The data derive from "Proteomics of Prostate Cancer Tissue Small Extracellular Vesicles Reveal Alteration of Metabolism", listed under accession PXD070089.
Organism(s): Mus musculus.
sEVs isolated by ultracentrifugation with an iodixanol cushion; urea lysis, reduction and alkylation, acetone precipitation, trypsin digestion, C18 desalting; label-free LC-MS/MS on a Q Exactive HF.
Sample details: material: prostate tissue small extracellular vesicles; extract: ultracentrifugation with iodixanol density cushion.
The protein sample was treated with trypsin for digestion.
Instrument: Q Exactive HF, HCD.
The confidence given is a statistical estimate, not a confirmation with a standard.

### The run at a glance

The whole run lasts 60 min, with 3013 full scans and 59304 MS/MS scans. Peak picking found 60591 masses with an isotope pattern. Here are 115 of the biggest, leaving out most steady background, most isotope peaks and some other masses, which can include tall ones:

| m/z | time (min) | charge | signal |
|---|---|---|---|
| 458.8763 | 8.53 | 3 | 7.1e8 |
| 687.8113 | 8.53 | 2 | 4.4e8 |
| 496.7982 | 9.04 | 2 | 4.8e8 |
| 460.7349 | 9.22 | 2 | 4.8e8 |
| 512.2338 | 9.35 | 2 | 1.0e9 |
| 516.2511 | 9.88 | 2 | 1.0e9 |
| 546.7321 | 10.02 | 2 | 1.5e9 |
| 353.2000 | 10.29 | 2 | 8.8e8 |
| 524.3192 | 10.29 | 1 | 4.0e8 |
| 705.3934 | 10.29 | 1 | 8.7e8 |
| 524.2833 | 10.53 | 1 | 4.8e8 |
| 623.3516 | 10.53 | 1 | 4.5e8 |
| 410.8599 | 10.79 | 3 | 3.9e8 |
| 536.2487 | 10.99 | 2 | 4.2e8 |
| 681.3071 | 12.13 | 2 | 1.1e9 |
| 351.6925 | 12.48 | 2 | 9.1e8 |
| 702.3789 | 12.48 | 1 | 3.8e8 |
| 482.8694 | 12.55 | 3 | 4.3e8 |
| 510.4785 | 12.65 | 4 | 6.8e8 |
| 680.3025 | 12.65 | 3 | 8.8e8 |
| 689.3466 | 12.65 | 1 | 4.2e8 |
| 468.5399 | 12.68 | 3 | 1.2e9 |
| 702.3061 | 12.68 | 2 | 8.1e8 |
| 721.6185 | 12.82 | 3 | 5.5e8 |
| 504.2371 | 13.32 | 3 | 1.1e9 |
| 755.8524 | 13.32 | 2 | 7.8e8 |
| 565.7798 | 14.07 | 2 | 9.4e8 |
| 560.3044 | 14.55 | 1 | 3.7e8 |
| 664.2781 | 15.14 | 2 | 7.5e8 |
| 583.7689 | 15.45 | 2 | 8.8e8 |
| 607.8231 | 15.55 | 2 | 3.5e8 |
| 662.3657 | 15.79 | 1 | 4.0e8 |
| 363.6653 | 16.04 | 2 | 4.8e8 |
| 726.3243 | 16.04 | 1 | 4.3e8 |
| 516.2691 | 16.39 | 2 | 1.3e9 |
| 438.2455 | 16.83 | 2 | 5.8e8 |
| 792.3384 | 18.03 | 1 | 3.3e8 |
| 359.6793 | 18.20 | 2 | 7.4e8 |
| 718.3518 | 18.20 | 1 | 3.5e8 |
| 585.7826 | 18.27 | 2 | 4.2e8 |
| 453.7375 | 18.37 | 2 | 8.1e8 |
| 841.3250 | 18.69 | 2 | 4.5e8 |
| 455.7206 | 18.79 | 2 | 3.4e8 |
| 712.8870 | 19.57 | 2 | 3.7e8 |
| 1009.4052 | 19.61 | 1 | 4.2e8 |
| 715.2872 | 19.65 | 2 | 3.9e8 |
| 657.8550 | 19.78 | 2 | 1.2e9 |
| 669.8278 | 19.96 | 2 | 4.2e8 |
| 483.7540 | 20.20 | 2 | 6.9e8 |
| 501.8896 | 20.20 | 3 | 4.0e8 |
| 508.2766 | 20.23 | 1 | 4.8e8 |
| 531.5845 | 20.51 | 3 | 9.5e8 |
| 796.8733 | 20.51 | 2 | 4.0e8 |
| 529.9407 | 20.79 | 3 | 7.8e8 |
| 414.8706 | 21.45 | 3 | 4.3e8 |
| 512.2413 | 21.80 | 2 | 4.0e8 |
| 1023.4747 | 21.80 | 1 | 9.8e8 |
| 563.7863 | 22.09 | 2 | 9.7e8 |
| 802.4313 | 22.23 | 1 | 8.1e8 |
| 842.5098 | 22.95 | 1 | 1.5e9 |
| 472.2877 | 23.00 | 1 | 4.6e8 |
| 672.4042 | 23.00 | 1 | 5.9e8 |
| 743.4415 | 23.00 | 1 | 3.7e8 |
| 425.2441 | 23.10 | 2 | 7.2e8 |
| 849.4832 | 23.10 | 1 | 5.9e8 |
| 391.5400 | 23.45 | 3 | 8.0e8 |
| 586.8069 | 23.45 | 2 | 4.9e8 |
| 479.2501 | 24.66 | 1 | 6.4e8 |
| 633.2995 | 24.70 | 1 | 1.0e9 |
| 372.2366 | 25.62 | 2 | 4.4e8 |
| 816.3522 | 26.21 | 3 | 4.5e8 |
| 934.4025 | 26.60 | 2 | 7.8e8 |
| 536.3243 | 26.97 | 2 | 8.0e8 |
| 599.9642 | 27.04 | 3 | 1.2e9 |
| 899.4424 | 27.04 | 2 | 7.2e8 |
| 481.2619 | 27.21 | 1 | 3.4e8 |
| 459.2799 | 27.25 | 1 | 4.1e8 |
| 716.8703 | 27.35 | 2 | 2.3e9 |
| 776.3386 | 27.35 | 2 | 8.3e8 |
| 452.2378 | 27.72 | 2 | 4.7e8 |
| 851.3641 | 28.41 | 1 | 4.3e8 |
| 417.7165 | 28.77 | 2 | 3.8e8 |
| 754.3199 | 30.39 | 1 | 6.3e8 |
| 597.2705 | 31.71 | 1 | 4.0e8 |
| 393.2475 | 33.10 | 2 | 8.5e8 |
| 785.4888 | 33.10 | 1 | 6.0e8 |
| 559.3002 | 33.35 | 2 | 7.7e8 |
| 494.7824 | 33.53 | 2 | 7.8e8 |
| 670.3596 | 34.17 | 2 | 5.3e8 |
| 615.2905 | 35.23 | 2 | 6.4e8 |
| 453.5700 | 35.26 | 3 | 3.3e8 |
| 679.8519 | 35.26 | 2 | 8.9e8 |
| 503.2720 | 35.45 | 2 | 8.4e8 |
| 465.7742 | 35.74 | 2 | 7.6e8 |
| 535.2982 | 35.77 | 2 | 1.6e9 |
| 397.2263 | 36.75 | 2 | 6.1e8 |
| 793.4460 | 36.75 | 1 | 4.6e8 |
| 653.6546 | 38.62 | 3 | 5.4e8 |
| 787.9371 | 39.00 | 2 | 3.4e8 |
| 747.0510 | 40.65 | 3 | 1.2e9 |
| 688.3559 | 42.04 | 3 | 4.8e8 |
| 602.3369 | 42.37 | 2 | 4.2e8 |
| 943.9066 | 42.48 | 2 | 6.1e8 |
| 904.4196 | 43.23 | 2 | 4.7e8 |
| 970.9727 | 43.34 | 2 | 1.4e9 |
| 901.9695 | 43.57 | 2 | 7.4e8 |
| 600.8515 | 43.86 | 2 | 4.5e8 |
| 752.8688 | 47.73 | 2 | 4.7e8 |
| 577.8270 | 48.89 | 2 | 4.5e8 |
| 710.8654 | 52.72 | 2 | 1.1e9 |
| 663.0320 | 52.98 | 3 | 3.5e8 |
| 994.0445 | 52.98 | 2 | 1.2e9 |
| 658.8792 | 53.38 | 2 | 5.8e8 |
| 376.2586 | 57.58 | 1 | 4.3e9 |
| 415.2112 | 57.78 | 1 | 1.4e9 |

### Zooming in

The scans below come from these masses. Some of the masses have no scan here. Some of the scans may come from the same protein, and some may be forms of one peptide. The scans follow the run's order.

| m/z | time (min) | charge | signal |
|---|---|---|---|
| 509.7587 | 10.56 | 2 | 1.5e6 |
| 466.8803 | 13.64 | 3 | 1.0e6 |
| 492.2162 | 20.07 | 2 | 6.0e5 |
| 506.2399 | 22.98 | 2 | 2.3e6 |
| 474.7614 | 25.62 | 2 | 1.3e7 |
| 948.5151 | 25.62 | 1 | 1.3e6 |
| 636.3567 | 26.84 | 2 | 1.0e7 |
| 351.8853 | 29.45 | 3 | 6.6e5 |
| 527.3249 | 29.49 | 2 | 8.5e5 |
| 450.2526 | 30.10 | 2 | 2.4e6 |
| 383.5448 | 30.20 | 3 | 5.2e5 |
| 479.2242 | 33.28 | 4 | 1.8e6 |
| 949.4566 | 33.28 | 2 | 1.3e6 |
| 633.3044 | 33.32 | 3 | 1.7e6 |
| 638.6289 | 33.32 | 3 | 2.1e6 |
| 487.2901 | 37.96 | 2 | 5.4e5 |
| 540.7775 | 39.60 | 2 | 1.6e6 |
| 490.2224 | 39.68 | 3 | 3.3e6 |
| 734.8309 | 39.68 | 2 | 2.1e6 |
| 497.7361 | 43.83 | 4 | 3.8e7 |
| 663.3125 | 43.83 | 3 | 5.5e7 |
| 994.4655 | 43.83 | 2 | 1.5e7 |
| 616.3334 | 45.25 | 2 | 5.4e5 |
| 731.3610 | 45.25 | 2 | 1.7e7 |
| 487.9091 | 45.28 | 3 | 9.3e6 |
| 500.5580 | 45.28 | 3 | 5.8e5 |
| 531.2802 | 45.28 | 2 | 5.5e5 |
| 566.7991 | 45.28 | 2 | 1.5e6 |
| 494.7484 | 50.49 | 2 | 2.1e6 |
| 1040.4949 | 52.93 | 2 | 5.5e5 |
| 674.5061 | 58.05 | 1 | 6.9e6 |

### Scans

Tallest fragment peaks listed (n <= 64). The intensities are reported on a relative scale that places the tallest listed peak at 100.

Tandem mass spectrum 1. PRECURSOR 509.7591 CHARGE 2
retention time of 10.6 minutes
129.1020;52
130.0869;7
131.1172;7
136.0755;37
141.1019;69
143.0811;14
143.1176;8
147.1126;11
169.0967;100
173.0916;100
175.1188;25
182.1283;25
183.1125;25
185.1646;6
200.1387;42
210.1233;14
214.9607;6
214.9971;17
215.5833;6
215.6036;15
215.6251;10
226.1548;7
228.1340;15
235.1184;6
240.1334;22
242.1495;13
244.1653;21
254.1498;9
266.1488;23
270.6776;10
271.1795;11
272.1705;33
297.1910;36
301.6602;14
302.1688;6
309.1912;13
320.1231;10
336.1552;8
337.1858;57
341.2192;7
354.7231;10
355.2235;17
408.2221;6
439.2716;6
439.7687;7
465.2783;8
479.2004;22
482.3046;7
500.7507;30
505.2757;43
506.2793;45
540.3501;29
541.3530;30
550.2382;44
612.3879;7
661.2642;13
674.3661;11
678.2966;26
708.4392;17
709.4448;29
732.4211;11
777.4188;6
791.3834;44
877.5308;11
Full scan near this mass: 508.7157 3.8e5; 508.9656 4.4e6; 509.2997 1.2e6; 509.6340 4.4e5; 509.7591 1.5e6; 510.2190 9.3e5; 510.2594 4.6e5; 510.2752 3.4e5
Proposed peptide: QVLQAGC(+57.02)SR
Reliability: confident
Peak annotations: 175.1188 (y1); 479.2004 (y4); 550.2382 (y5); 678.2966 (y6); 791.3834 (y7); 228.1340 (b2); 341.2192 (b3); 661.2642 (y6-17); 210.1233 (b2-18); 200.1387 (a2); 500.7507 (precursor-18^2+)

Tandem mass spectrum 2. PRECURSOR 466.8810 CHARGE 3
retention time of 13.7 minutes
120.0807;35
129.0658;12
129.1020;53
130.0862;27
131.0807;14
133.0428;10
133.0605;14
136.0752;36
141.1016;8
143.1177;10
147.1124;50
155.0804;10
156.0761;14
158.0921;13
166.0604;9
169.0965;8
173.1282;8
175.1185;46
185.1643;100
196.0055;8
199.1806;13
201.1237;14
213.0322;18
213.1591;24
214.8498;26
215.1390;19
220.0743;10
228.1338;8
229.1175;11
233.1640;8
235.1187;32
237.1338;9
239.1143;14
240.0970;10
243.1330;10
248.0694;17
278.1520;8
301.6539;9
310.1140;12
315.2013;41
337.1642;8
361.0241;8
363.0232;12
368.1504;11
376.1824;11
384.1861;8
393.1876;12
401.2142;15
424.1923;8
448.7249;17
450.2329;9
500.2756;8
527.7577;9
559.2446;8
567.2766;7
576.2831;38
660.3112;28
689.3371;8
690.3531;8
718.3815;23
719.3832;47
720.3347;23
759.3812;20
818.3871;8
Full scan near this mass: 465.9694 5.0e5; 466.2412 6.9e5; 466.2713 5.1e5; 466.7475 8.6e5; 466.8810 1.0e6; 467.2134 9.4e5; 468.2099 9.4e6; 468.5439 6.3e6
Proposed peptide: SC(+57.02)PGTHVC(+57.02)VPER
Reliability: confident
Peak annotations: 175.1185 (y1); 401.2142 (y3); 660.3112 (y5); 759.3812 (y6); 448.7249 (y7^2+); 527.7577 (y9^2+); 576.2831 (y10^2+); 248.0694 (b2); 158.0921 (y1-17); 384.1861 (y3-17); 567.2766 (y10-18^2+); 220.0743 (a2); 393.1876 (int. PGTH); 133.0428 (Imm-C(cam))

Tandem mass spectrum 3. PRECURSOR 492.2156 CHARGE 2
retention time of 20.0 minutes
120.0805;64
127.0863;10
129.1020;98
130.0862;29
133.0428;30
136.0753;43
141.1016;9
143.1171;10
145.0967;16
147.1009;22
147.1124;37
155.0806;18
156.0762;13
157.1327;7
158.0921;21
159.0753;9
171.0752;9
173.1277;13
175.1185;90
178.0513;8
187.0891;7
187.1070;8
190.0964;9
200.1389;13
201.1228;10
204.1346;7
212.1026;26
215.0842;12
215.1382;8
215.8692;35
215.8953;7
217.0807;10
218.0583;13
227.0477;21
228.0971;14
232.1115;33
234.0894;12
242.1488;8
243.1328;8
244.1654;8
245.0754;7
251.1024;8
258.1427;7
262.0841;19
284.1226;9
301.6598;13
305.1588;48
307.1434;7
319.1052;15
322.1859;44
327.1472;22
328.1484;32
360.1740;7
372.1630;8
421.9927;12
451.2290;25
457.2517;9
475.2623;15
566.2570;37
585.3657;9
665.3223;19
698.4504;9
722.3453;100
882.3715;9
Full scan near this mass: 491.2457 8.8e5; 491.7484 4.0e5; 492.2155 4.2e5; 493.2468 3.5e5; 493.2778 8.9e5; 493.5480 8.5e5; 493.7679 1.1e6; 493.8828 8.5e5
Proposed peptide: TC(+57.02)GVDEFR
Reliability: confident
Peak annotations: 175.1185 (y1); 322.1859 (y2); 451.2290 (y3); 566.2570 (y4); 665.3223 (y5); 722.3453 (y6); 882.3715 (y7); 262.0841 (b2); 319.1052 (b3); 158.0921 (y1-17); 305.1588 (y2-17); 234.0894 (a2); 120.0805 (Imm-F); 133.0428 (Imm-C(cam))

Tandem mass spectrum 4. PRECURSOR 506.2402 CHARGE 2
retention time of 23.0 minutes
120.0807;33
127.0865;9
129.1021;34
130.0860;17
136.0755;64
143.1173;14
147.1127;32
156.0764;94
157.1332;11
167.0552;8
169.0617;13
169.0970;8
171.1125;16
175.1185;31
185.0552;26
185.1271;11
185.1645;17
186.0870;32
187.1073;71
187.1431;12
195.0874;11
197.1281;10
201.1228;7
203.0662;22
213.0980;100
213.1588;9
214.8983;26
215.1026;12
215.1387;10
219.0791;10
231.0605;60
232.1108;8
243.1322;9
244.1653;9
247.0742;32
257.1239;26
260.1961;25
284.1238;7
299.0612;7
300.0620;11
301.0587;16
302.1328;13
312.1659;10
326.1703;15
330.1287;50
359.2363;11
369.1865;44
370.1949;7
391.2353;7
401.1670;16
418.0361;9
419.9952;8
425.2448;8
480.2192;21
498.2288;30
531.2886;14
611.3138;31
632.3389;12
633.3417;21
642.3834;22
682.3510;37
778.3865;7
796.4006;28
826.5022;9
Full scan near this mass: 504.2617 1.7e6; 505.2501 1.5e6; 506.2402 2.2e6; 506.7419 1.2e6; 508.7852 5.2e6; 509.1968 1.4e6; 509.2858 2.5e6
Proposed peptide: DDVALEGVGH
Reliability: confident
Peak annotations: 156.0764 (y1); 213.0980 (y2); 312.1659 (y3); 369.1865 (y4); 498.2288 (y5); 611.3138 (y6); 682.3510 (y7); 231.0605 (b2); 330.1287 (b3); 401.1670 (b4); 195.0874 (y2-18); 480.2192 (y5-18); 203.0662 (a2); 302.1328 (a3)

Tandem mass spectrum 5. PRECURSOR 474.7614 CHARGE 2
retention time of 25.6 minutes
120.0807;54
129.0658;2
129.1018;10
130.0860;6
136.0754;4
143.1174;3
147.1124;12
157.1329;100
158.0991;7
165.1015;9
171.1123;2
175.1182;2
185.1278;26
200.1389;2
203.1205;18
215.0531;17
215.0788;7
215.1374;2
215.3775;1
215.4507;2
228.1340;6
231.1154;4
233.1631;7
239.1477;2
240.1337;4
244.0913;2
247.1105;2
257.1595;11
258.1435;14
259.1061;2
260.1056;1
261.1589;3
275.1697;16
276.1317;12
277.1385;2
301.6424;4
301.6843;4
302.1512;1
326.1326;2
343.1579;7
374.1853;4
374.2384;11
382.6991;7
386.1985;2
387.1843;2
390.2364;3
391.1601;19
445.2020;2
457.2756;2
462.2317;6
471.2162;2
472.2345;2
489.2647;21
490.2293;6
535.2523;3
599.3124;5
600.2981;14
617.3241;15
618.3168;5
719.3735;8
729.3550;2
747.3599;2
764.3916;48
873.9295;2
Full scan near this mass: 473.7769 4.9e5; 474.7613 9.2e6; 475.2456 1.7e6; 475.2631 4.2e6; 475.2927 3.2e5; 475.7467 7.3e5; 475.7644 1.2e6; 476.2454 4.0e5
Proposed peptide: ALFQDVQK
Reliability: confident
Peak annotations: 147.1124 (y1); 275.1697 (y2); 374.2384 (y3); 489.2647 (y4); 617.3241 (y5); 764.3916 (y6); 382.6991 (y6^2+); 185.1278 (b2); 129.1018 (y1-18); 130.0860 (y1-17); 257.1595 (y2-18); 258.1435 (y2-17); 472.2345 (y4-17); 599.3124 (y5-18); 600.2981 (y5-17); 747.3599 (y6-17); 374.1853 (y6-17^2+); 157.1329 (a2); 200.1389 (int. VQ-28); 228.1340 (int. VQ); 233.1631 (int. LF-28); 244.0913 (int. QD); 261.1589 (int. LF); 276.1317 (int. FQ); 343.1579 (int. QDV); 391.1601 (int. FQD); 471.2162 (int. QDVQ); 490.2293 (int. FQDV); 120.0807 (Imm-F)

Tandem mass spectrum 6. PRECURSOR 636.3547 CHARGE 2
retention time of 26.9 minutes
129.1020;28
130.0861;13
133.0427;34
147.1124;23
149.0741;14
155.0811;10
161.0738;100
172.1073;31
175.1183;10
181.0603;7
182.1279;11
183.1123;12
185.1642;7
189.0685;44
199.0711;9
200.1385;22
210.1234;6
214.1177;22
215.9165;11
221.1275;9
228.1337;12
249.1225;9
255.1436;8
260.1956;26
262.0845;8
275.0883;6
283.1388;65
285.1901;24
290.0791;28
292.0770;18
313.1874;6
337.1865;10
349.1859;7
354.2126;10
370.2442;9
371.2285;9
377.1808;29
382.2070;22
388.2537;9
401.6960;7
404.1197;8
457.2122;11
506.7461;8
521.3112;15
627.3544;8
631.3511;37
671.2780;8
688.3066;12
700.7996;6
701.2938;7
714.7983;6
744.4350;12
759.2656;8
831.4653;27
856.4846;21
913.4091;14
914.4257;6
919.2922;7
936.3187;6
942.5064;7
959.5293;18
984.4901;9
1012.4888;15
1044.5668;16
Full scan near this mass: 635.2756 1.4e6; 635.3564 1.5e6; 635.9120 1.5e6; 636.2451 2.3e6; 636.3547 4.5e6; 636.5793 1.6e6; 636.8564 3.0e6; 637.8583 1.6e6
Proposed peptide: VGGVQSLGGTGALR
Reliability: fairly confident
Peak annotations: 175.1183 (y1); 631.3511 (y7); 744.4350 (y8); 831.4653 (y9); 959.5293 (y10); 214.1177 (b3); 313.1874 (b4); 942.5064 (y10-17); 129.1020 (a2); 285.1901 (a4); 627.3544 (precursor-18^2+)

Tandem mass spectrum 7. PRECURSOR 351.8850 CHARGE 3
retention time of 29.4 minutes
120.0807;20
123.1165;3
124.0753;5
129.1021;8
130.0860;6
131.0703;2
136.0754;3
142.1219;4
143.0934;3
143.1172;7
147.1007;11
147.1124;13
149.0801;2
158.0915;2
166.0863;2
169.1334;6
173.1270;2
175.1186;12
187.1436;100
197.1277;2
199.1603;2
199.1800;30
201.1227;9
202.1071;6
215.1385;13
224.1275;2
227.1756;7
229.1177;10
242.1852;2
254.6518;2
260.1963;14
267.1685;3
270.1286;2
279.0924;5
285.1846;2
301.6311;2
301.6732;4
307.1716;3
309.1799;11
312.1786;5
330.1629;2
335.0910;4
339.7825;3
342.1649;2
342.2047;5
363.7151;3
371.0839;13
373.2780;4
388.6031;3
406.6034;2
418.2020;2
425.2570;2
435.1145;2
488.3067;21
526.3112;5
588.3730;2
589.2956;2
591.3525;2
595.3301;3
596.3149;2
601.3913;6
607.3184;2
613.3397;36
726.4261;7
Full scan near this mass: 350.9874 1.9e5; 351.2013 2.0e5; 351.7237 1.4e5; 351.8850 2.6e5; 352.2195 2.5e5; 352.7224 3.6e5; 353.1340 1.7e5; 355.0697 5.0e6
Proposed peptide: TLLISTLHR
Reliability: confident
Peak annotations: 175.1186 (y1); 312.1786 (y2); 425.2570 (y3); 526.3112 (y4); 613.3397 (y5); 307.1716 (y5^2+); 726.4261 (y6); 363.7151 (y6^2+); 215.1385 (b2); 158.0915 (y1-17); 254.6518 (y4-18^2+); 595.3301 (y5-18); 596.3149 (y5-17); 197.1277 (b2-18); 187.1436 (a2); 173.1270 (int. IS-28); 199.1800 (int. LL-28); 201.1227 (int. IS); 227.1756 (int. LL)

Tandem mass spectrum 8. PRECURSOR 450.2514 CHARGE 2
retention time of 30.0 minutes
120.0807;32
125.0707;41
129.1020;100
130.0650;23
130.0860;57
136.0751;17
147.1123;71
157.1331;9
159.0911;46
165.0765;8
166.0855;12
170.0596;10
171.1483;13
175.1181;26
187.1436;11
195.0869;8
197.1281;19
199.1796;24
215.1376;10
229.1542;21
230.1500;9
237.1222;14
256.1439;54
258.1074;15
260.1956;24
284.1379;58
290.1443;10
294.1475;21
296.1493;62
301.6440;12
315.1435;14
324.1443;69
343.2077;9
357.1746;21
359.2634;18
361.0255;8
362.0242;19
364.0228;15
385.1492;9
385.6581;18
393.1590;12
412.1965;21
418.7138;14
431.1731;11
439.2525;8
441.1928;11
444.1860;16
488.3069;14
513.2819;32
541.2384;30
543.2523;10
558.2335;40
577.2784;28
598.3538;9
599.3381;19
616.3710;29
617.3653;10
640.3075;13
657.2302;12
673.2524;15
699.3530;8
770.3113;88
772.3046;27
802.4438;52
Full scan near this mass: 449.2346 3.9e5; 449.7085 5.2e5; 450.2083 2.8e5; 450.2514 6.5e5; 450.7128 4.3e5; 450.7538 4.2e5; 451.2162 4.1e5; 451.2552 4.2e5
Proposed peptide: PWQEVLK
Reliability: confident
Peak annotations: 147.1123 (y1); 260.1956 (y2); 359.2634 (y3); 488.3069 (y4); 802.4438 (y6); 284.1379 (b2); 412.1965 (b3); 541.2384 (b4); 640.3075 (b5); 129.1020 (y1-18); 130.0860 (y1-17); 598.3538 (y5-18); 599.3381 (y5-17); 256.1439 (a2); 357.1746 (int. QEV); 444.1860 (int. WQE); 543.2523 (int. WQEV); 159.0911 (Imm-W)

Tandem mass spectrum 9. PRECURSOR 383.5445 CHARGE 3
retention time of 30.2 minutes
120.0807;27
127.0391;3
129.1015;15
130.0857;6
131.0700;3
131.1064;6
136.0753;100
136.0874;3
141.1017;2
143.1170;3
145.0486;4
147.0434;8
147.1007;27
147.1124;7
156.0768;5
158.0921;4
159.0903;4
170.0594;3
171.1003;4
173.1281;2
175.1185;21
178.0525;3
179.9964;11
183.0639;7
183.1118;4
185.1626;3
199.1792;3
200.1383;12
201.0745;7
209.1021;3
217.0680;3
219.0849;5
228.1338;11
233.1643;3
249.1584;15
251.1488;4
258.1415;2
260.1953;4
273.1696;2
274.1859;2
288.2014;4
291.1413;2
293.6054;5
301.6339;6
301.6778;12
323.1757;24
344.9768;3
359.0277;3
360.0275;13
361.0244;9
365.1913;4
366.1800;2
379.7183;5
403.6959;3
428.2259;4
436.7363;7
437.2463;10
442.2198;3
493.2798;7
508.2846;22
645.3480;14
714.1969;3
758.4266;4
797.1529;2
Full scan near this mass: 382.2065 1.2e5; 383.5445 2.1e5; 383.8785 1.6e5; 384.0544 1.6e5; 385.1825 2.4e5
Proposed peptide: YLNLHAYVR
Reliability: confident
Peak annotations: 175.1185 (y1); 274.1859 (y2); 437.2463 (y3); 508.2846 (y4); 645.3480 (y5); 323.1757 (y5^2+); 758.4266 (y6); 379.7183 (y6^2+); 436.7363 (y7^2+); 493.2798 (y8^2+); 158.0921 (y1-17); 428.2259 (y7-17^2+); 249.1584 (a2); 200.1383 (int. LN-28); 209.1021 (int. HA); 228.1338 (int. LN); 251.1488 (int. LH); 365.1913 (int. NLH); 136.0753 (Imm-Y)

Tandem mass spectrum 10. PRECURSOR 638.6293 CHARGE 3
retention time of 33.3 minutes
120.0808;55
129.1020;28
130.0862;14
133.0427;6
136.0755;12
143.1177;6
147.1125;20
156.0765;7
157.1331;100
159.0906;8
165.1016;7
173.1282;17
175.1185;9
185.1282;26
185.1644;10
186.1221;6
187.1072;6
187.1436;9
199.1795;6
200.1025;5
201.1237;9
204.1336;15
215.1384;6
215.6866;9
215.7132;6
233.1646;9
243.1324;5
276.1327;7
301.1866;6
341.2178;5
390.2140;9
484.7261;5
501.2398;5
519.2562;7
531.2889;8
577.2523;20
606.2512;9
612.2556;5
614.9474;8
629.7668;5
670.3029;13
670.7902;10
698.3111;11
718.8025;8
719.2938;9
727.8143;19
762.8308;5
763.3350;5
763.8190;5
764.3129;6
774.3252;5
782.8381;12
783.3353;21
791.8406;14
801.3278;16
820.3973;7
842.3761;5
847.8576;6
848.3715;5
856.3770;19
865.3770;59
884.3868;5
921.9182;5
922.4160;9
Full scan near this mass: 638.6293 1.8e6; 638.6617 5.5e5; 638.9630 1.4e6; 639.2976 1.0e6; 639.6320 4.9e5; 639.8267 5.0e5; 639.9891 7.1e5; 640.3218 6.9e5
Compared with scan 5, this peptide measures about 965.36 Da heavier. The peaks in common include that scan's b2 and y1. Shifted by that mass, divided by the ion's charge: scan 5's y6^2+ to 865.3770 (y14^2+ here).
Proposed peptide: ALFQDVQKPSQDEWGK plus a calcium ion in place of two protons (+37.947 Da), site not determined
Reliability: fairly confident
Peak annotations: 147.1125 (y1); 204.1336 (y2); 390.2140 (y3); 519.2562 (y4); 670.3029 (y11^2+); 727.8143 (y12^2+); 791.8406 (y13^2+); 865.3770 (y14^2+); 577.2523 (y14^3+); 921.9182 (y15^2+); 614.9474 (y15^3+); 185.1282 (b2); 698.3111 (b12^2+); 762.8308 (b13^2+); 884.3868 (b15^2+); 129.1020 (y1-18); 130.0862 (y1-17); 186.1221 (y2-18); 187.1072 (y2-17); 501.2398 (y4-18); 612.2556 (y10-17^2+); 718.8025 (y12-18^2+); 719.2938 (y12-17^2+); 782.8381 (y13-18^2+); 783.3353 (y13-17^2+); 856.3770 (y14-18^2+); 157.1331 (a2); 276.1327 (int. FQ); 120.0808 (Imm-F); 159.0906 (Imm-W); 763.3350 (b13^2+ iso1); 922.4160 (y15^2+ iso1)

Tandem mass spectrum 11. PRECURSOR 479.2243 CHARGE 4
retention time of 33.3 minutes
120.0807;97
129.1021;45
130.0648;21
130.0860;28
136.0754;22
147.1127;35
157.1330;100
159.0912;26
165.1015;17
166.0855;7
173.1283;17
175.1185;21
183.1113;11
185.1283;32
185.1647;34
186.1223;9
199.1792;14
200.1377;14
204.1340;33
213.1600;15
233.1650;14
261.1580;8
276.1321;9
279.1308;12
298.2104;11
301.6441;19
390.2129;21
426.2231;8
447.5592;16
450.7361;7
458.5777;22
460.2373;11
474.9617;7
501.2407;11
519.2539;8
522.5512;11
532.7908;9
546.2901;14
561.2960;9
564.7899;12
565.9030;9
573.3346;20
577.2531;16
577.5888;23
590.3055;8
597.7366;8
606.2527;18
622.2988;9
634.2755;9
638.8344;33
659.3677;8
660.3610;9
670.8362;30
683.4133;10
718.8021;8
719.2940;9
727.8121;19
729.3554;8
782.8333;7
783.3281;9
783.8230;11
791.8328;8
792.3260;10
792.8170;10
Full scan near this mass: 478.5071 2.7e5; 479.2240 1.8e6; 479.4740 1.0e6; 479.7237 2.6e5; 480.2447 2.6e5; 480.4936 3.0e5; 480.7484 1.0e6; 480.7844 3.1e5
Same neutral mass as scan 10, in a different charge state and at about the same time. A modification may sit on another residue here, which would move the fragments between the two sites. Shared peaks include that scan's b2, y1, y2, y3, y4, y12^2+ and y14^3+.
Proposed peptide: ALFQDVQKPSQDEWGK with a calcium ion in place of two protons (+37.947 Da) (unlocalised)
Reliability: fairly confident
Peak annotations: 147.1127 (y1); 204.1340 (y2); 390.2129 (y3); 519.2539 (y4); 634.2755 (y5); 727.8121 (y12^2+); 577.2531 (y14^3+); 185.1283 (b2); 129.1021 (y1-18); 130.0860 (y1-17); 186.1223 (y2-18); 501.2407 (y4-18); 718.8021 (y12-18^2+); 719.2940 (y12-17^2+); 782.8333 (y13-18^2+); 783.3281 (y13-17^2+); 157.1330 (a2); 474.9617 (precursor-17^4+); 233.1650 (int. LF-28); 261.1580 (int. LF); 276.1321 (int. FQ); 120.0807 (Imm-F); 159.0912 (Imm-W); 577.5888 (y14^3+ iso1); 783.8230 (y13-17^2+ iso1)

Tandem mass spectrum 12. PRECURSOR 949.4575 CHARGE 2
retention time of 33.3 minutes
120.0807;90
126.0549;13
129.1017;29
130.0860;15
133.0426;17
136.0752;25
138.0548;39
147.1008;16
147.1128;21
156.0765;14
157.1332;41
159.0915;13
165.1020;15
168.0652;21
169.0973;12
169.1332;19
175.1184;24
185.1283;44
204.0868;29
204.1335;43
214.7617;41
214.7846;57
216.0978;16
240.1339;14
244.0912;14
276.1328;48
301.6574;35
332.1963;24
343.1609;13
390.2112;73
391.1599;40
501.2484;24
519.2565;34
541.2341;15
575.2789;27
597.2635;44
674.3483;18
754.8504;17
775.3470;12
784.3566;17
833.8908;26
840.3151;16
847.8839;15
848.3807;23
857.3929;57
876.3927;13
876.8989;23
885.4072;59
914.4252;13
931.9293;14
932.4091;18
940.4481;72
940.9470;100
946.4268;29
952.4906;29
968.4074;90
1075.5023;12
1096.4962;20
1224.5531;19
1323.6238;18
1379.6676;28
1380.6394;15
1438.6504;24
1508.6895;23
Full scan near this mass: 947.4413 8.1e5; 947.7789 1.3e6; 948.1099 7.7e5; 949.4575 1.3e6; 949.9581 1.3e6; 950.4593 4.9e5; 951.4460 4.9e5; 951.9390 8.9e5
Relative to scan 10, this peptide measures about 15.97 Da lighter. The peaks in common include scan 10's b2, y1, y2, y3 and y4. Shifted by that mass, divided by the ion's charge: scan 10's b13^2+ to 754.8504, b15^2+ to 876.3927, y14^2+ to 857.3929.
Proposed peptide: ALFQDVQKPSQDEWGK with a sodium ion in place of a proton (+21.982 Da); the site is not settled
Reliability: fairly confident
Peak annotations: 147.1128 (y1); 204.1335 (y2); 390.2112 (y3); 519.2565 (y4); 968.4074 (y8); 1096.4962 (y9); 1224.5531 (y10); 1323.6238 (y11); 1438.6504 (y12); 857.3929 (y14^2+); 185.1283 (b2); 332.1963 (b3); 575.2789 (b5); 674.3483 (b6); 1379.6676 (b12); 1508.6895 (b13); 754.8504 (b13^2+); 847.8839 (b14^2+); 876.3927 (b15^2+); 129.1017 (y1-18); 130.0860 (y1-17); 501.2484 (y4-18); 775.3470 (y13-17^2+); 848.3807 (y14-18^2+); 157.1332 (a2); 940.4481 (precursor-18^2+); 940.9470 (precursor-17^2+); 216.0978 (int. SQ); 244.0912 (int. QD); 276.1328 (int. FQ); 343.1609 (int. QDV); 391.1599 (int. FQD); 120.0807 (Imm-F); 159.0915 (Imm-W); 876.8989 (b15^2+ iso1)

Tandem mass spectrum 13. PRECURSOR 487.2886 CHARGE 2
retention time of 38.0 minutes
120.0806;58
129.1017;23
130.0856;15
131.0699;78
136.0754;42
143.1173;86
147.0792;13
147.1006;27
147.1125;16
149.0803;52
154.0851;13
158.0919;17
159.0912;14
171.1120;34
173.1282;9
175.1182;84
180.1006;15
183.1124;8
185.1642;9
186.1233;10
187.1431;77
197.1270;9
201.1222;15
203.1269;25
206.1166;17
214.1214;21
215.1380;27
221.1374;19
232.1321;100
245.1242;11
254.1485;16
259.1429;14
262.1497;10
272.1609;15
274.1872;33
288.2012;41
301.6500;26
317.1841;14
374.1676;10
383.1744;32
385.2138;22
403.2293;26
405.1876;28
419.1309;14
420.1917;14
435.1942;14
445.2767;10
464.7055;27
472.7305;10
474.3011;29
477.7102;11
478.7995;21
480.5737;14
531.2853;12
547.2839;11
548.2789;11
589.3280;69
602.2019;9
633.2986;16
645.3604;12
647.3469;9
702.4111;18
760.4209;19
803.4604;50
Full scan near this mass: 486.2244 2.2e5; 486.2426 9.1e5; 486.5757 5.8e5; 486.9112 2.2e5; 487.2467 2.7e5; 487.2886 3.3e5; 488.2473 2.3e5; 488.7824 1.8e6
Proposed peptide: GITLDLVSR
Reliability: confident
Peak annotations: 175.1182 (y1); 262.1497 (y2); 474.3011 (y4); 589.3280 (y5); 702.4111 (y6); 803.4604 (y7); 171.1120 (b2); 272.1609 (b3); 158.0919 (y1-17); 245.1242 (y2-17); 254.1485 (b3-18); 143.1173 (a2)

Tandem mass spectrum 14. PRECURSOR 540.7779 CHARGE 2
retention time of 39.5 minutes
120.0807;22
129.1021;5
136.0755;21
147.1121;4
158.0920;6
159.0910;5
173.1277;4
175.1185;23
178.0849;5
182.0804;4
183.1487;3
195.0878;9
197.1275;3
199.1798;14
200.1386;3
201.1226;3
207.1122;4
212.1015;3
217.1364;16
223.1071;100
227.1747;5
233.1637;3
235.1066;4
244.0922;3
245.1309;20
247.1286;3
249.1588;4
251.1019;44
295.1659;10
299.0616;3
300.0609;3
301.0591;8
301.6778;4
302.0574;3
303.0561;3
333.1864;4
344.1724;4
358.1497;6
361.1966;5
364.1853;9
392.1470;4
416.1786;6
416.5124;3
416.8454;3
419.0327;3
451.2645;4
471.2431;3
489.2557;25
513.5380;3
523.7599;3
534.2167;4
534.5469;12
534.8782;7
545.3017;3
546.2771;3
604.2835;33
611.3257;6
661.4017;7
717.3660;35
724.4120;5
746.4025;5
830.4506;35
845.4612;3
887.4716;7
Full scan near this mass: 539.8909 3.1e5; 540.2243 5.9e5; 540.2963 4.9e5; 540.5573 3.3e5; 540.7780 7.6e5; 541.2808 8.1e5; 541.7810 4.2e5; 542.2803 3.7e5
Proposed peptide: SYLIDQWR
Reliability: confident
Peak annotations: 175.1185 (y1); 361.1966 (y2); 489.2557 (y3); 604.2835 (y4); 717.3660 (y5); 830.4506 (y6); 251.1019 (b2); 364.1853 (b3); 158.0920 (y1-17); 344.1724 (y2-17); 471.2431 (y3-18); 223.1071 (a2); 199.1798 (int. LI-28); 227.1747 (int. LI); 244.0922 (int. DQ); 136.0755 (Imm-Y); 159.0910 (Imm-W)

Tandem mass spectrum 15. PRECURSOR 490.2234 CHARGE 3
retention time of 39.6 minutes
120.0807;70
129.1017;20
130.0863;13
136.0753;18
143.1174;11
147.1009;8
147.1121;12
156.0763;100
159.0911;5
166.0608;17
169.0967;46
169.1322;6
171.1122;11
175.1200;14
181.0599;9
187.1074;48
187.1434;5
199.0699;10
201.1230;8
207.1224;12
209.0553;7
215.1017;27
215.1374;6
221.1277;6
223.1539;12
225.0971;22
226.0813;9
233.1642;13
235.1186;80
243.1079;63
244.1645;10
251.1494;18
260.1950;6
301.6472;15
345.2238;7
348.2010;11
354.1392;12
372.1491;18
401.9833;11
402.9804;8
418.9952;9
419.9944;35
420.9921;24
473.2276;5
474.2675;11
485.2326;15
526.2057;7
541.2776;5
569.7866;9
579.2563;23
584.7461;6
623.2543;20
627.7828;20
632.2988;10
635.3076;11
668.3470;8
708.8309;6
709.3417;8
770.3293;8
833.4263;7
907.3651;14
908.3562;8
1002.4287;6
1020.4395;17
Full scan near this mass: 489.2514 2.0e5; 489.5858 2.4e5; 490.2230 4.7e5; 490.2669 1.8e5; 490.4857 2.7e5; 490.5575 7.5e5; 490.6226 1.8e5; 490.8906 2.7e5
Proposed peptide: VDPHLC(+57.02)DFLESH
Reliability: confident
Peak annotations: 156.0763 (y1); 243.1079 (y2); 372.1491 (y3); 485.2326 (y4); 632.2988 (y5); 907.3651 (y7); 1020.4395 (y8); 579.2563 (y9^2+); 627.7828 (y10^2+); 215.1017 (b2); 225.0971 (y2-18); 354.1392 (y3-18); 1002.4287 (y8-18); 187.1074 (a2); 207.1224 (int. PH-28); 223.1539 (int. HL-28); 235.1186 (int. PH); 251.1494 (int. HL); 348.2010 (int. PHL); 526.2057 (int. HLC(+57.02)D); 623.2543 (int. PHLC(+57.02)D); 770.3293 (int. PHLC(+57.02)DF); 120.0807 (Imm-F)

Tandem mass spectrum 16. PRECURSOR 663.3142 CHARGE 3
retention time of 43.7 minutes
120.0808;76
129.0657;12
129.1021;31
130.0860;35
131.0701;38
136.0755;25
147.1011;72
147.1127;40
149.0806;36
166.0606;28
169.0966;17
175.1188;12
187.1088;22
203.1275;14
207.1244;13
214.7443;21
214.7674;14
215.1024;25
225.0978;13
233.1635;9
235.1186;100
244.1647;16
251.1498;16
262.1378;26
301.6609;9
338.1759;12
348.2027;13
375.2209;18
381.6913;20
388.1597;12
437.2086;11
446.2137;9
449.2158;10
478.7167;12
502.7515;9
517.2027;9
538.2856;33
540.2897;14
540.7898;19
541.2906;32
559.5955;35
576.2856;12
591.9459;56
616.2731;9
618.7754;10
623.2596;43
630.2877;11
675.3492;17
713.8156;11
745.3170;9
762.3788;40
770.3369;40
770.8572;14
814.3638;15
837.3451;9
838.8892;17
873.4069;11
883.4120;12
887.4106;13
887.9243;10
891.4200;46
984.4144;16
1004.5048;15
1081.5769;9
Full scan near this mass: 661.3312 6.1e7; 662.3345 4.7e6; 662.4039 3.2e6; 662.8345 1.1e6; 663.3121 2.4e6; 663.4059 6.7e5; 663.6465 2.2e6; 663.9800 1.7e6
Against scan 15, the neutral mass is about 519.27 Da heavier. Recurring here: that scan's b2. Shifted by that mass, divided by the ion's charge: scan 15's y1 to 675.3492 (y5 here), y2 to 762.3788 (y6 here), y3 to 891.4200 (y7 here), y4 to 1004.5048 (y8 here), y9^2+ to 838.8892 (y13^2+ here).
Proposed peptide: VDPHLC(+57.02)DFLESHYLDK
Reliability: confident
Peak annotations: 147.1127 (y1); 262.1378 (y2); 375.2209 (y3); 538.2856 (y4); 675.3492 (y5); 338.1759 (y5^2+); 762.3788 (y6); 381.6913 (y6^2+); 891.4200 (y7); 446.2137 (y7^2+); 1004.5048 (y8); 502.7515 (y8^2+); 576.2856 (y9^2+); 713.8156 (y11^2+); 838.8892 (y13^2+); 559.5955 (y13^3+); 887.4106 (y14^2+); 591.9459 (y14^3+); 630.2877 (y15^3+); 215.1024 (b2); 449.2158 (b4); 837.3451 (b7); 984.4144 (b8); 129.1021 (y1-18); 130.0860 (y1-17); 873.4069 (y7-18); 437.2086 (y7-18^2+); 187.1088 (a2); 207.1244 (int. PH-28); 225.0978 (int. SH); 235.1186 (int. PH); 251.1498 (int. HL); 348.2027 (int. PHL); 388.1597 (int. SHY); 517.2027 (int. ESHY); 623.2596 (int. PHLC(+57.02)D); 120.0808 (Imm-F); 136.0755 (Imm-Y)

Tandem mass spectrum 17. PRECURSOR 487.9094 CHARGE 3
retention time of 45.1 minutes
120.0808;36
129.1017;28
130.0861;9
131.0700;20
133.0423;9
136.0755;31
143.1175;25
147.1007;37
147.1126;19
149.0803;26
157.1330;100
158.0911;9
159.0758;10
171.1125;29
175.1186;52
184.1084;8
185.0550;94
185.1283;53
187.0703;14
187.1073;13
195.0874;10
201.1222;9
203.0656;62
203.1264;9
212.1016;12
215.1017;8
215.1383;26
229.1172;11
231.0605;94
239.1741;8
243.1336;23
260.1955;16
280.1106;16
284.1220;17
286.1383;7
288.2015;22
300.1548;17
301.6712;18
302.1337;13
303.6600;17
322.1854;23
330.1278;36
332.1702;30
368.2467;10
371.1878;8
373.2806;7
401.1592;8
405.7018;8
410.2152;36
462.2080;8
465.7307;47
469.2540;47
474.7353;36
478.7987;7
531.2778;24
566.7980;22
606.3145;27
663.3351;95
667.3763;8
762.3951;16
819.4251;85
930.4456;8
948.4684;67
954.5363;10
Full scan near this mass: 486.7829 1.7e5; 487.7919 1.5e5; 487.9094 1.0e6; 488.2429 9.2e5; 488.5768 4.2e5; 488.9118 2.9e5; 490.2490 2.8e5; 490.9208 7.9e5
Relative to scan 4, this peptide measures about 450.24 Da heavier. The peaks in common include scan 4's b2, b3 and b4. Shifted by that mass: scan 4's y1 to 606.3145 (y4 here), y2 to 663.3351 (y5 here), y3 to 762.3951 (y6 here), y4 to 819.4251 (y7 here), y5 to 948.4684 (y8 here).
Proposed peptide: DDVALEGVGHFFR
Reliability: confident
Peak annotations: 175.1186 (y1); 322.1854 (y2); 469.2540 (y3); 606.3145 (y4); 303.6600 (y4^2+); 663.3351 (y5); 332.1702 (y5^2+); 762.3951 (y6); 819.4251 (y7); 410.2152 (y7^2+); 948.4684 (y8); 474.7353 (y8^2+); 531.2778 (y9^2+); 566.7980 (y10^2+); 231.0605 (b2); 330.1278 (b3); 401.1592 (b4); 158.0911 (y1-17); 930.4456 (y8-18); 465.7307 (y8-18^2+); 203.0656 (a2); 302.1337 (a3); 143.1175 (int. VA-28); 157.1330 (int. AL-28); 159.0758 (int. EG-28); 171.1125 (int. VA); 185.1283 (int. AL); 187.0703 (int. EG); 187.1073 (int. DV-28); 195.0874 (int. GH); 215.1017 (int. DV); 215.1383 (int. LE-28); 243.1336 (int. LE); 286.1383 (int. DVA); 300.1548 (int. LEG); 120.0808 (Imm-F)

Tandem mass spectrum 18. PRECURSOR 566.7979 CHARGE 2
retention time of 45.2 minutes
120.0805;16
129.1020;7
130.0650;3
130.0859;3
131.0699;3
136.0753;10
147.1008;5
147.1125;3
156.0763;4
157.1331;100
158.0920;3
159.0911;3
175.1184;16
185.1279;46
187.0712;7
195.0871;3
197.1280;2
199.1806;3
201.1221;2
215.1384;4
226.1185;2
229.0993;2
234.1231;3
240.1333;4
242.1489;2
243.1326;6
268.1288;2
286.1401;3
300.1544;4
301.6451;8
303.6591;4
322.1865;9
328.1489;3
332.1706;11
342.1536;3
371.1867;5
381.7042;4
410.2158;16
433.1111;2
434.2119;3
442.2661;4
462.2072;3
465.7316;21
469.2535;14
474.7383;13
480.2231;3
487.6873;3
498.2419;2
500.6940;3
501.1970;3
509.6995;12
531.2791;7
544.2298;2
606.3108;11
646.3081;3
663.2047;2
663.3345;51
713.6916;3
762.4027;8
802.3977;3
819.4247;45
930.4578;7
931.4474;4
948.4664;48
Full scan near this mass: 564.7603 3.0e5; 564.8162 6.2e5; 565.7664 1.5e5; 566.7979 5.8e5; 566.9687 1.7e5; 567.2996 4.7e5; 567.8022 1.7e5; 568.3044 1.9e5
Compared with scan 17, this peptide measures about 329.13 Da lighter. The two peak together, so the shorter may have broken off the longer in the ion source. Shared peaks include scan 17's y5, y5^2+, y6, y7, y7^2+, y8, y8^2+ and y9^2+.
Proposed peptide: ALEGVGHFFR
Reliability: confident
Peak annotations: 175.1184 (y1); 322.1865 (y2); 469.2535 (y3); 606.3108 (y4); 663.3345 (y5); 332.1706 (y5^2+); 762.4027 (y6); 381.7042 (y6^2+); 819.4247 (y7); 410.2158 (y7^2+); 948.4664 (y8); 474.7383 (y8^2+); 531.2791 (y9^2+); 185.1279 (b2); 158.0920 (y1-17); 646.3081 (y5-17); 802.3977 (y7-17); 930.4578 (y8-18); 931.4474 (y8-17); 465.7316 (y8-18^2+); 157.1331 (a2); 187.0712 (int. EG); 195.0871 (int. GH); 215.1384 (int. LE-28); 243.1326 (int. LE); 268.1288 (int. EGV-18); 286.1401 (int. EGV); 300.1544 (int. LEG); 342.1536 (int. GHF); 120.0805 (Imm-F)

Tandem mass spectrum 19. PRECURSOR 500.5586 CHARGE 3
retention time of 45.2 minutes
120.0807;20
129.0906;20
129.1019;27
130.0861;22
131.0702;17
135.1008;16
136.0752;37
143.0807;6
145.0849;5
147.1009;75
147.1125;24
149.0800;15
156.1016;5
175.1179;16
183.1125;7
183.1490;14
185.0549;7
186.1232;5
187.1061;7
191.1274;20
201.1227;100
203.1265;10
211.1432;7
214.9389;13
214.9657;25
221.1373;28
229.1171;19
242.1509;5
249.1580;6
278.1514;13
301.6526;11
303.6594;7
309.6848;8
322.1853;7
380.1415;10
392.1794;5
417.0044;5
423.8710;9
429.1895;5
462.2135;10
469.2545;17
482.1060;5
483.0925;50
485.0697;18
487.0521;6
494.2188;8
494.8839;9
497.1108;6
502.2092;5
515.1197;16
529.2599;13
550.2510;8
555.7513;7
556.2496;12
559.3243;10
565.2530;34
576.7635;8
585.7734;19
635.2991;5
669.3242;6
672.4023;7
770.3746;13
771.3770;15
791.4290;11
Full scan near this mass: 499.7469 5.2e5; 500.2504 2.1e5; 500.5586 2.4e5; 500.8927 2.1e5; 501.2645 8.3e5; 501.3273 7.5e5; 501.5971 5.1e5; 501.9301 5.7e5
Proposed peptide: DDVALEGVGHFFR, carrying a calcium ion in place of two protons (+37.947 Da) at an undetermined site
Reliability: tentative
Peak annotations: 175.1179 (y1); 322.1853 (y2); 469.2545 (y3); 303.6594 (y4^2+); 550.2510 (y9^2+); 585.7734 (y10^2+); 635.2991 (y11^2+); 423.8710 (y11^3+); 462.2135 (y12^3+); 576.7635 (y10-18^2+); 494.8839 (precursor-17^3+); 120.0807 (Imm-F)

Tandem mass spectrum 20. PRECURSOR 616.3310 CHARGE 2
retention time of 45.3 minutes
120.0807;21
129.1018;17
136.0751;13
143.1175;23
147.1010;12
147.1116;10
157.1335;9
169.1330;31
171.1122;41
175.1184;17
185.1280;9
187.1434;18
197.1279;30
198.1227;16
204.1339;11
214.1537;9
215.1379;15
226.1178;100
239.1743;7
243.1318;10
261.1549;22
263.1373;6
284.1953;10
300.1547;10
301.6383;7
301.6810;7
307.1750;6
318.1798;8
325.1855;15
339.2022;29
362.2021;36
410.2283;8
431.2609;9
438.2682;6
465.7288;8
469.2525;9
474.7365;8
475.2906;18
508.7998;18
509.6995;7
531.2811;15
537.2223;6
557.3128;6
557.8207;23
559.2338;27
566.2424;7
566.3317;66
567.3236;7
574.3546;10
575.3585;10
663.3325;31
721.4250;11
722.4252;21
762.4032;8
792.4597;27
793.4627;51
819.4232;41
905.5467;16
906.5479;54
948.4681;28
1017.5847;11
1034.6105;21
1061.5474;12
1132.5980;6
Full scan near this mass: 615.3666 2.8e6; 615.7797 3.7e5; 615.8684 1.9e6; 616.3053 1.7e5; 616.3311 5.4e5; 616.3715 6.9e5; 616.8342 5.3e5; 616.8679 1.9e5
Against scan 18, this peptide measures about 99.07 Da heavier. Shared peaks include scan 18's y1, y3, y5, y6, y7, y8, y8^2+ and y9^2+. Moved by the same mass: that scan's b2 to 284.1953 (b3 here).
Proposed peptide: VALEGVGHFFR
Reliability: confident
Peak annotations: 175.1184 (y1); 469.2525 (y3); 663.3325 (y5); 762.4032 (y6); 819.4232 (y7); 948.4681 (y8); 474.7365 (y8^2+); 1061.5474 (y9); 531.2811 (y9^2+); 1132.5980 (y10); 171.1122 (b2); 284.1953 (b3); 465.7288 (y8-18^2+); 143.1175 (a2); 300.1547 (int. LEG); 120.0807 (Imm-F)

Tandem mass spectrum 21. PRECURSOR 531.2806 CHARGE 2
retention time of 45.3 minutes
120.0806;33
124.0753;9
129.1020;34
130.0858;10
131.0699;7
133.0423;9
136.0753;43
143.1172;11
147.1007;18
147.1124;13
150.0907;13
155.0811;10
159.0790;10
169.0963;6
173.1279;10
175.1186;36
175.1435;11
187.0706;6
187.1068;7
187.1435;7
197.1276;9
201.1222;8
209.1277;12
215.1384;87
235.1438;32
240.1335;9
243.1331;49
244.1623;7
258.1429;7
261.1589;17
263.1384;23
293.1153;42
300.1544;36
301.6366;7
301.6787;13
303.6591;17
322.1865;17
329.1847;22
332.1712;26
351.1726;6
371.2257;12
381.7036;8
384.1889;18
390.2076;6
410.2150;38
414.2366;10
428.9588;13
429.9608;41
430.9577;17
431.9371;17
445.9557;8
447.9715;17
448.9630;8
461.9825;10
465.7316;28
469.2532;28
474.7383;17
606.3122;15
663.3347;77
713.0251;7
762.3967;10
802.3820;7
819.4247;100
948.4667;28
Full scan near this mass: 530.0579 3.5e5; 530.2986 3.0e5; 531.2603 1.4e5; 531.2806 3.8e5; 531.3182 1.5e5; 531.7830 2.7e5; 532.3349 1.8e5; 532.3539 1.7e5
Relative to scan 18, the neutral mass is about 71.03 Da lighter. The two peak together, so the shorter may have broken off the longer in the ion source. Recurring here: that scan's y5, y5^2+, y6, y6^2+, y7, y7^2+, y8 and y8^2+.
Proposed peptide: LEGVGHFFR
Reliability: confident
Peak annotations: 175.1186 (y1); 322.1865 (y2); 469.2532 (y3); 606.3122 (y4); 303.6591 (y4^2+); 663.3347 (y5); 332.1712 (y5^2+); 762.3967 (y6); 381.7036 (y6^2+); 819.4247 (y7); 410.2150 (y7^2+); 948.4667 (y8); 474.7383 (y8^2+); 243.1331 (b2); 300.1544 (b3); 465.7316 (y8-18^2+); 215.1384 (a2); 187.0706 (int. EG); 120.0806 (Imm-F)

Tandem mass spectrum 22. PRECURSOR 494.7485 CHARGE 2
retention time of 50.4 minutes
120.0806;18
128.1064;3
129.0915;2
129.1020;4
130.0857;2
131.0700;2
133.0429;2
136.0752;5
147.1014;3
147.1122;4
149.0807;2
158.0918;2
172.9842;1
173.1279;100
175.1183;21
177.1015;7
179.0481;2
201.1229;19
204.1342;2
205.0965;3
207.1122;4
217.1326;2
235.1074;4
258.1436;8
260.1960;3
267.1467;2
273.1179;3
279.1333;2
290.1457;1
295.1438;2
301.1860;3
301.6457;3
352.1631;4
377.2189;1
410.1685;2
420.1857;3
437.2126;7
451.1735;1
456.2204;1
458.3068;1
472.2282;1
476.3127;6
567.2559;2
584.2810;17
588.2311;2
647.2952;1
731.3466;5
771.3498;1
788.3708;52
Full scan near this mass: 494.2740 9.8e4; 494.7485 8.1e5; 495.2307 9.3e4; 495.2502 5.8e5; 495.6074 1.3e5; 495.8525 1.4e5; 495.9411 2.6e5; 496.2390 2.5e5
Proposed peptide: SLGFFFDR
Reliability: confident
Peak annotations: 175.1183 (y1); 290.1457 (y2); 437.2126 (y3); 584.2810 (y4); 731.3466 (y5); 788.3708 (y6); 201.1229 (b2); 258.1436 (b3); 158.0918 (y1-17); 273.1179 (y2-17); 420.1857 (y3-17); 567.2559 (y4-17); 771.3498 (y6-17); 173.1279 (a2); 177.1015 (int. GF-28); 205.0965 (int. GF); 267.1467 (int. FF-28); 295.1438 (int. FF); 352.1631 (int. GFF); 410.1685 (int. FFD); 120.0806 (Imm-F)

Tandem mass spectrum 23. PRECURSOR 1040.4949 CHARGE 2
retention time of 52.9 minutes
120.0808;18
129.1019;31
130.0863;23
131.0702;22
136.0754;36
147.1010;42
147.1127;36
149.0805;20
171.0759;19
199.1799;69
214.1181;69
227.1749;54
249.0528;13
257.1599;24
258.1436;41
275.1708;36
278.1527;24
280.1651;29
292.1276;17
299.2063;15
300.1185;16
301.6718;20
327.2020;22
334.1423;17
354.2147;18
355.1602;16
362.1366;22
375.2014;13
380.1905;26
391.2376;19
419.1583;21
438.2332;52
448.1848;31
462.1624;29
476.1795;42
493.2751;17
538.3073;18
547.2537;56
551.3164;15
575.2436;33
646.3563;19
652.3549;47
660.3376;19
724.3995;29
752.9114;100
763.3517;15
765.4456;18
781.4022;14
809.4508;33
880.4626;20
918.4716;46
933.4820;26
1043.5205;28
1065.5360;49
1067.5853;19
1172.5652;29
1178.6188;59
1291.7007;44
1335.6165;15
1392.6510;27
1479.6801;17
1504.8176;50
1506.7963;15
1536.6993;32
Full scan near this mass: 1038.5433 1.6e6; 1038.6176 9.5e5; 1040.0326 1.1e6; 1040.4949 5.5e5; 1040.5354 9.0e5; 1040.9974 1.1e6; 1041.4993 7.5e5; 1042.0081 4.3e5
Proposed peptide: LLSTEGSGYEYDINFLMK
Reliability: fairly confident
Peak annotations: 147.1127 (y1); 278.1527 (y2); 391.2376 (y3); 538.3073 (y4); 652.3549 (y5); 880.4626 (y7); 1043.5205 (y8); 1172.5652 (y9); 1335.6165 (y10); 1392.6510 (y11); 1479.6801 (y12); 1536.6993 (y13); 227.1749 (b2); 129.1019 (y1-18); 130.0863 (y1-17); 199.1799 (a2); 375.2014 (int. INF); 120.0808 (Imm-F); 136.0754 (Imm-Y)

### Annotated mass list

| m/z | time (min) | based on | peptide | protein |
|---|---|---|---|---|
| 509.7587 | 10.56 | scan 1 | QVLQAGC(+57.02)SR | Ace |
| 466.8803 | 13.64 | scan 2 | SC(+57.02)PGTHVC(+57.02)VPER | Lrp1 |
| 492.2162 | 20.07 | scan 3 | TC(+57.02)GVDEFR | Lrp1 |
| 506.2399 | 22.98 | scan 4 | DDVALEGVGH | Ftl1 |
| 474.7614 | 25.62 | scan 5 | ALFQDVQK | Ftl1 |
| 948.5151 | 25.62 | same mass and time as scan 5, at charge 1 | ALFQDVQK | Ftl1 |
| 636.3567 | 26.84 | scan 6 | VGGVQSLGGTGALR | Got1 |
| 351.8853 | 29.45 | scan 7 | TLLISTLHR | Lrp1 |
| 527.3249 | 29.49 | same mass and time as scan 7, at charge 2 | TLLISTLHR | Lrp1 |
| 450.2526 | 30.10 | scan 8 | PWQEVLK | Ace |
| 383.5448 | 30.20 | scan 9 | YLNLHAYVR | Ace (or a close relative) |
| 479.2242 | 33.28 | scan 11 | ALFQDVQKPSQDEWGK plus a calcium ion in place of two protons (+37.947 Da), site not determined | Ftl1 |
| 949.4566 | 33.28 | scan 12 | ALFQDVQKPSQDEWGK plus a sodium ion in place of a proton (+21.982 Da), site not determined | Ftl1 |
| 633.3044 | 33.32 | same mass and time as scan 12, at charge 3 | ALFQDVQKPSQDEWGK and a sodium ion in place of a proton (+21.982 Da), position not fixed by the fragments | Ftl1 |
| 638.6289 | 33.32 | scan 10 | ALFQDVQKPSQDEWGK with a calcium ion in place of two protons (+37.947 Da) (unlocalised) | Ftl1 |
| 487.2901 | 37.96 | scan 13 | GITLDLVSR | Lrp1 |
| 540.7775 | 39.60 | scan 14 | SYLIDQWR | Ace |
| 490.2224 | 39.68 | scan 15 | VDPHLC(+57.02)DFLESH | a variant or close relative of Ftl1 |
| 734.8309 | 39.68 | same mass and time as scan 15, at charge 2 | VDPHLC(+57.02)DFLESH | a variant or close relative of Ftl1 |
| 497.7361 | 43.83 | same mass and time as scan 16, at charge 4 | VDPHLC(+57.02)DFLESHYLDK | a variant or close relative of Ftl1 |
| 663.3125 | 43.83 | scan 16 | VDPHLC(+57.02)DFLESHYLDK | a variant or close relative of Ftl1 |
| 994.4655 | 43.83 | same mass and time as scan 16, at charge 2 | VDPHLC(+57.02)DFLESHYLDK | a variant or close relative of Ftl1 |
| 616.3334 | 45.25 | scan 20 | VALEGVGHFFR | Ftl1 |
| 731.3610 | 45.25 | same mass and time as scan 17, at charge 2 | DDVALEGVGHFFR | Ftl1 |
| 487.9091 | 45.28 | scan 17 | DDVALEGVGHFFR | Ftl1 |
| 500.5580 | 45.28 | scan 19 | DDVALEGVGHFFR plus a calcium ion in place of two protons (+37.947 Da), site not determined (only a guess) | Ftl1, if the peptide is right |
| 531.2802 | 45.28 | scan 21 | LEGVGHFFR | Ftl1 |
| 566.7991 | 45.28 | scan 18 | ALEGVGHFFR | Ftl1 |
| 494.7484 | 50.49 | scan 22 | SLGFFFDR | Ftl1 |
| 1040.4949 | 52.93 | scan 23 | LLSTEGSGYEYDINFLMK | Ace |
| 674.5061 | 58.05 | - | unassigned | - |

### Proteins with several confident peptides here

- Scans 1, 8, 9, 14 and 23: 5 peptides of Angiotensin-converting enzyme (Ace, P09470). These scans cover residues 256-264, 576-591, 1042-1059 and 1071-1078 of its 1312 residues. 1 of the peptides could also come from a close relative.
- Scans 2, 3, 7 and 13: 4 peptides of Prolow-density lipoprotein receptor-related protein 1 (Lrp1, Q91ZX7). These scans cover residues 372-380, 2781-2792, 3267-3275 and 3494-3501 of its 4545 residues.
- Scans 4, 5, 10, 11, 12, 15, 16, 17, 18, 20, 21 and 22: 10 peptides of Ferritin light chain 1 (Ftl1, P29391) or of its close relatives. Scan 19 may belong here too.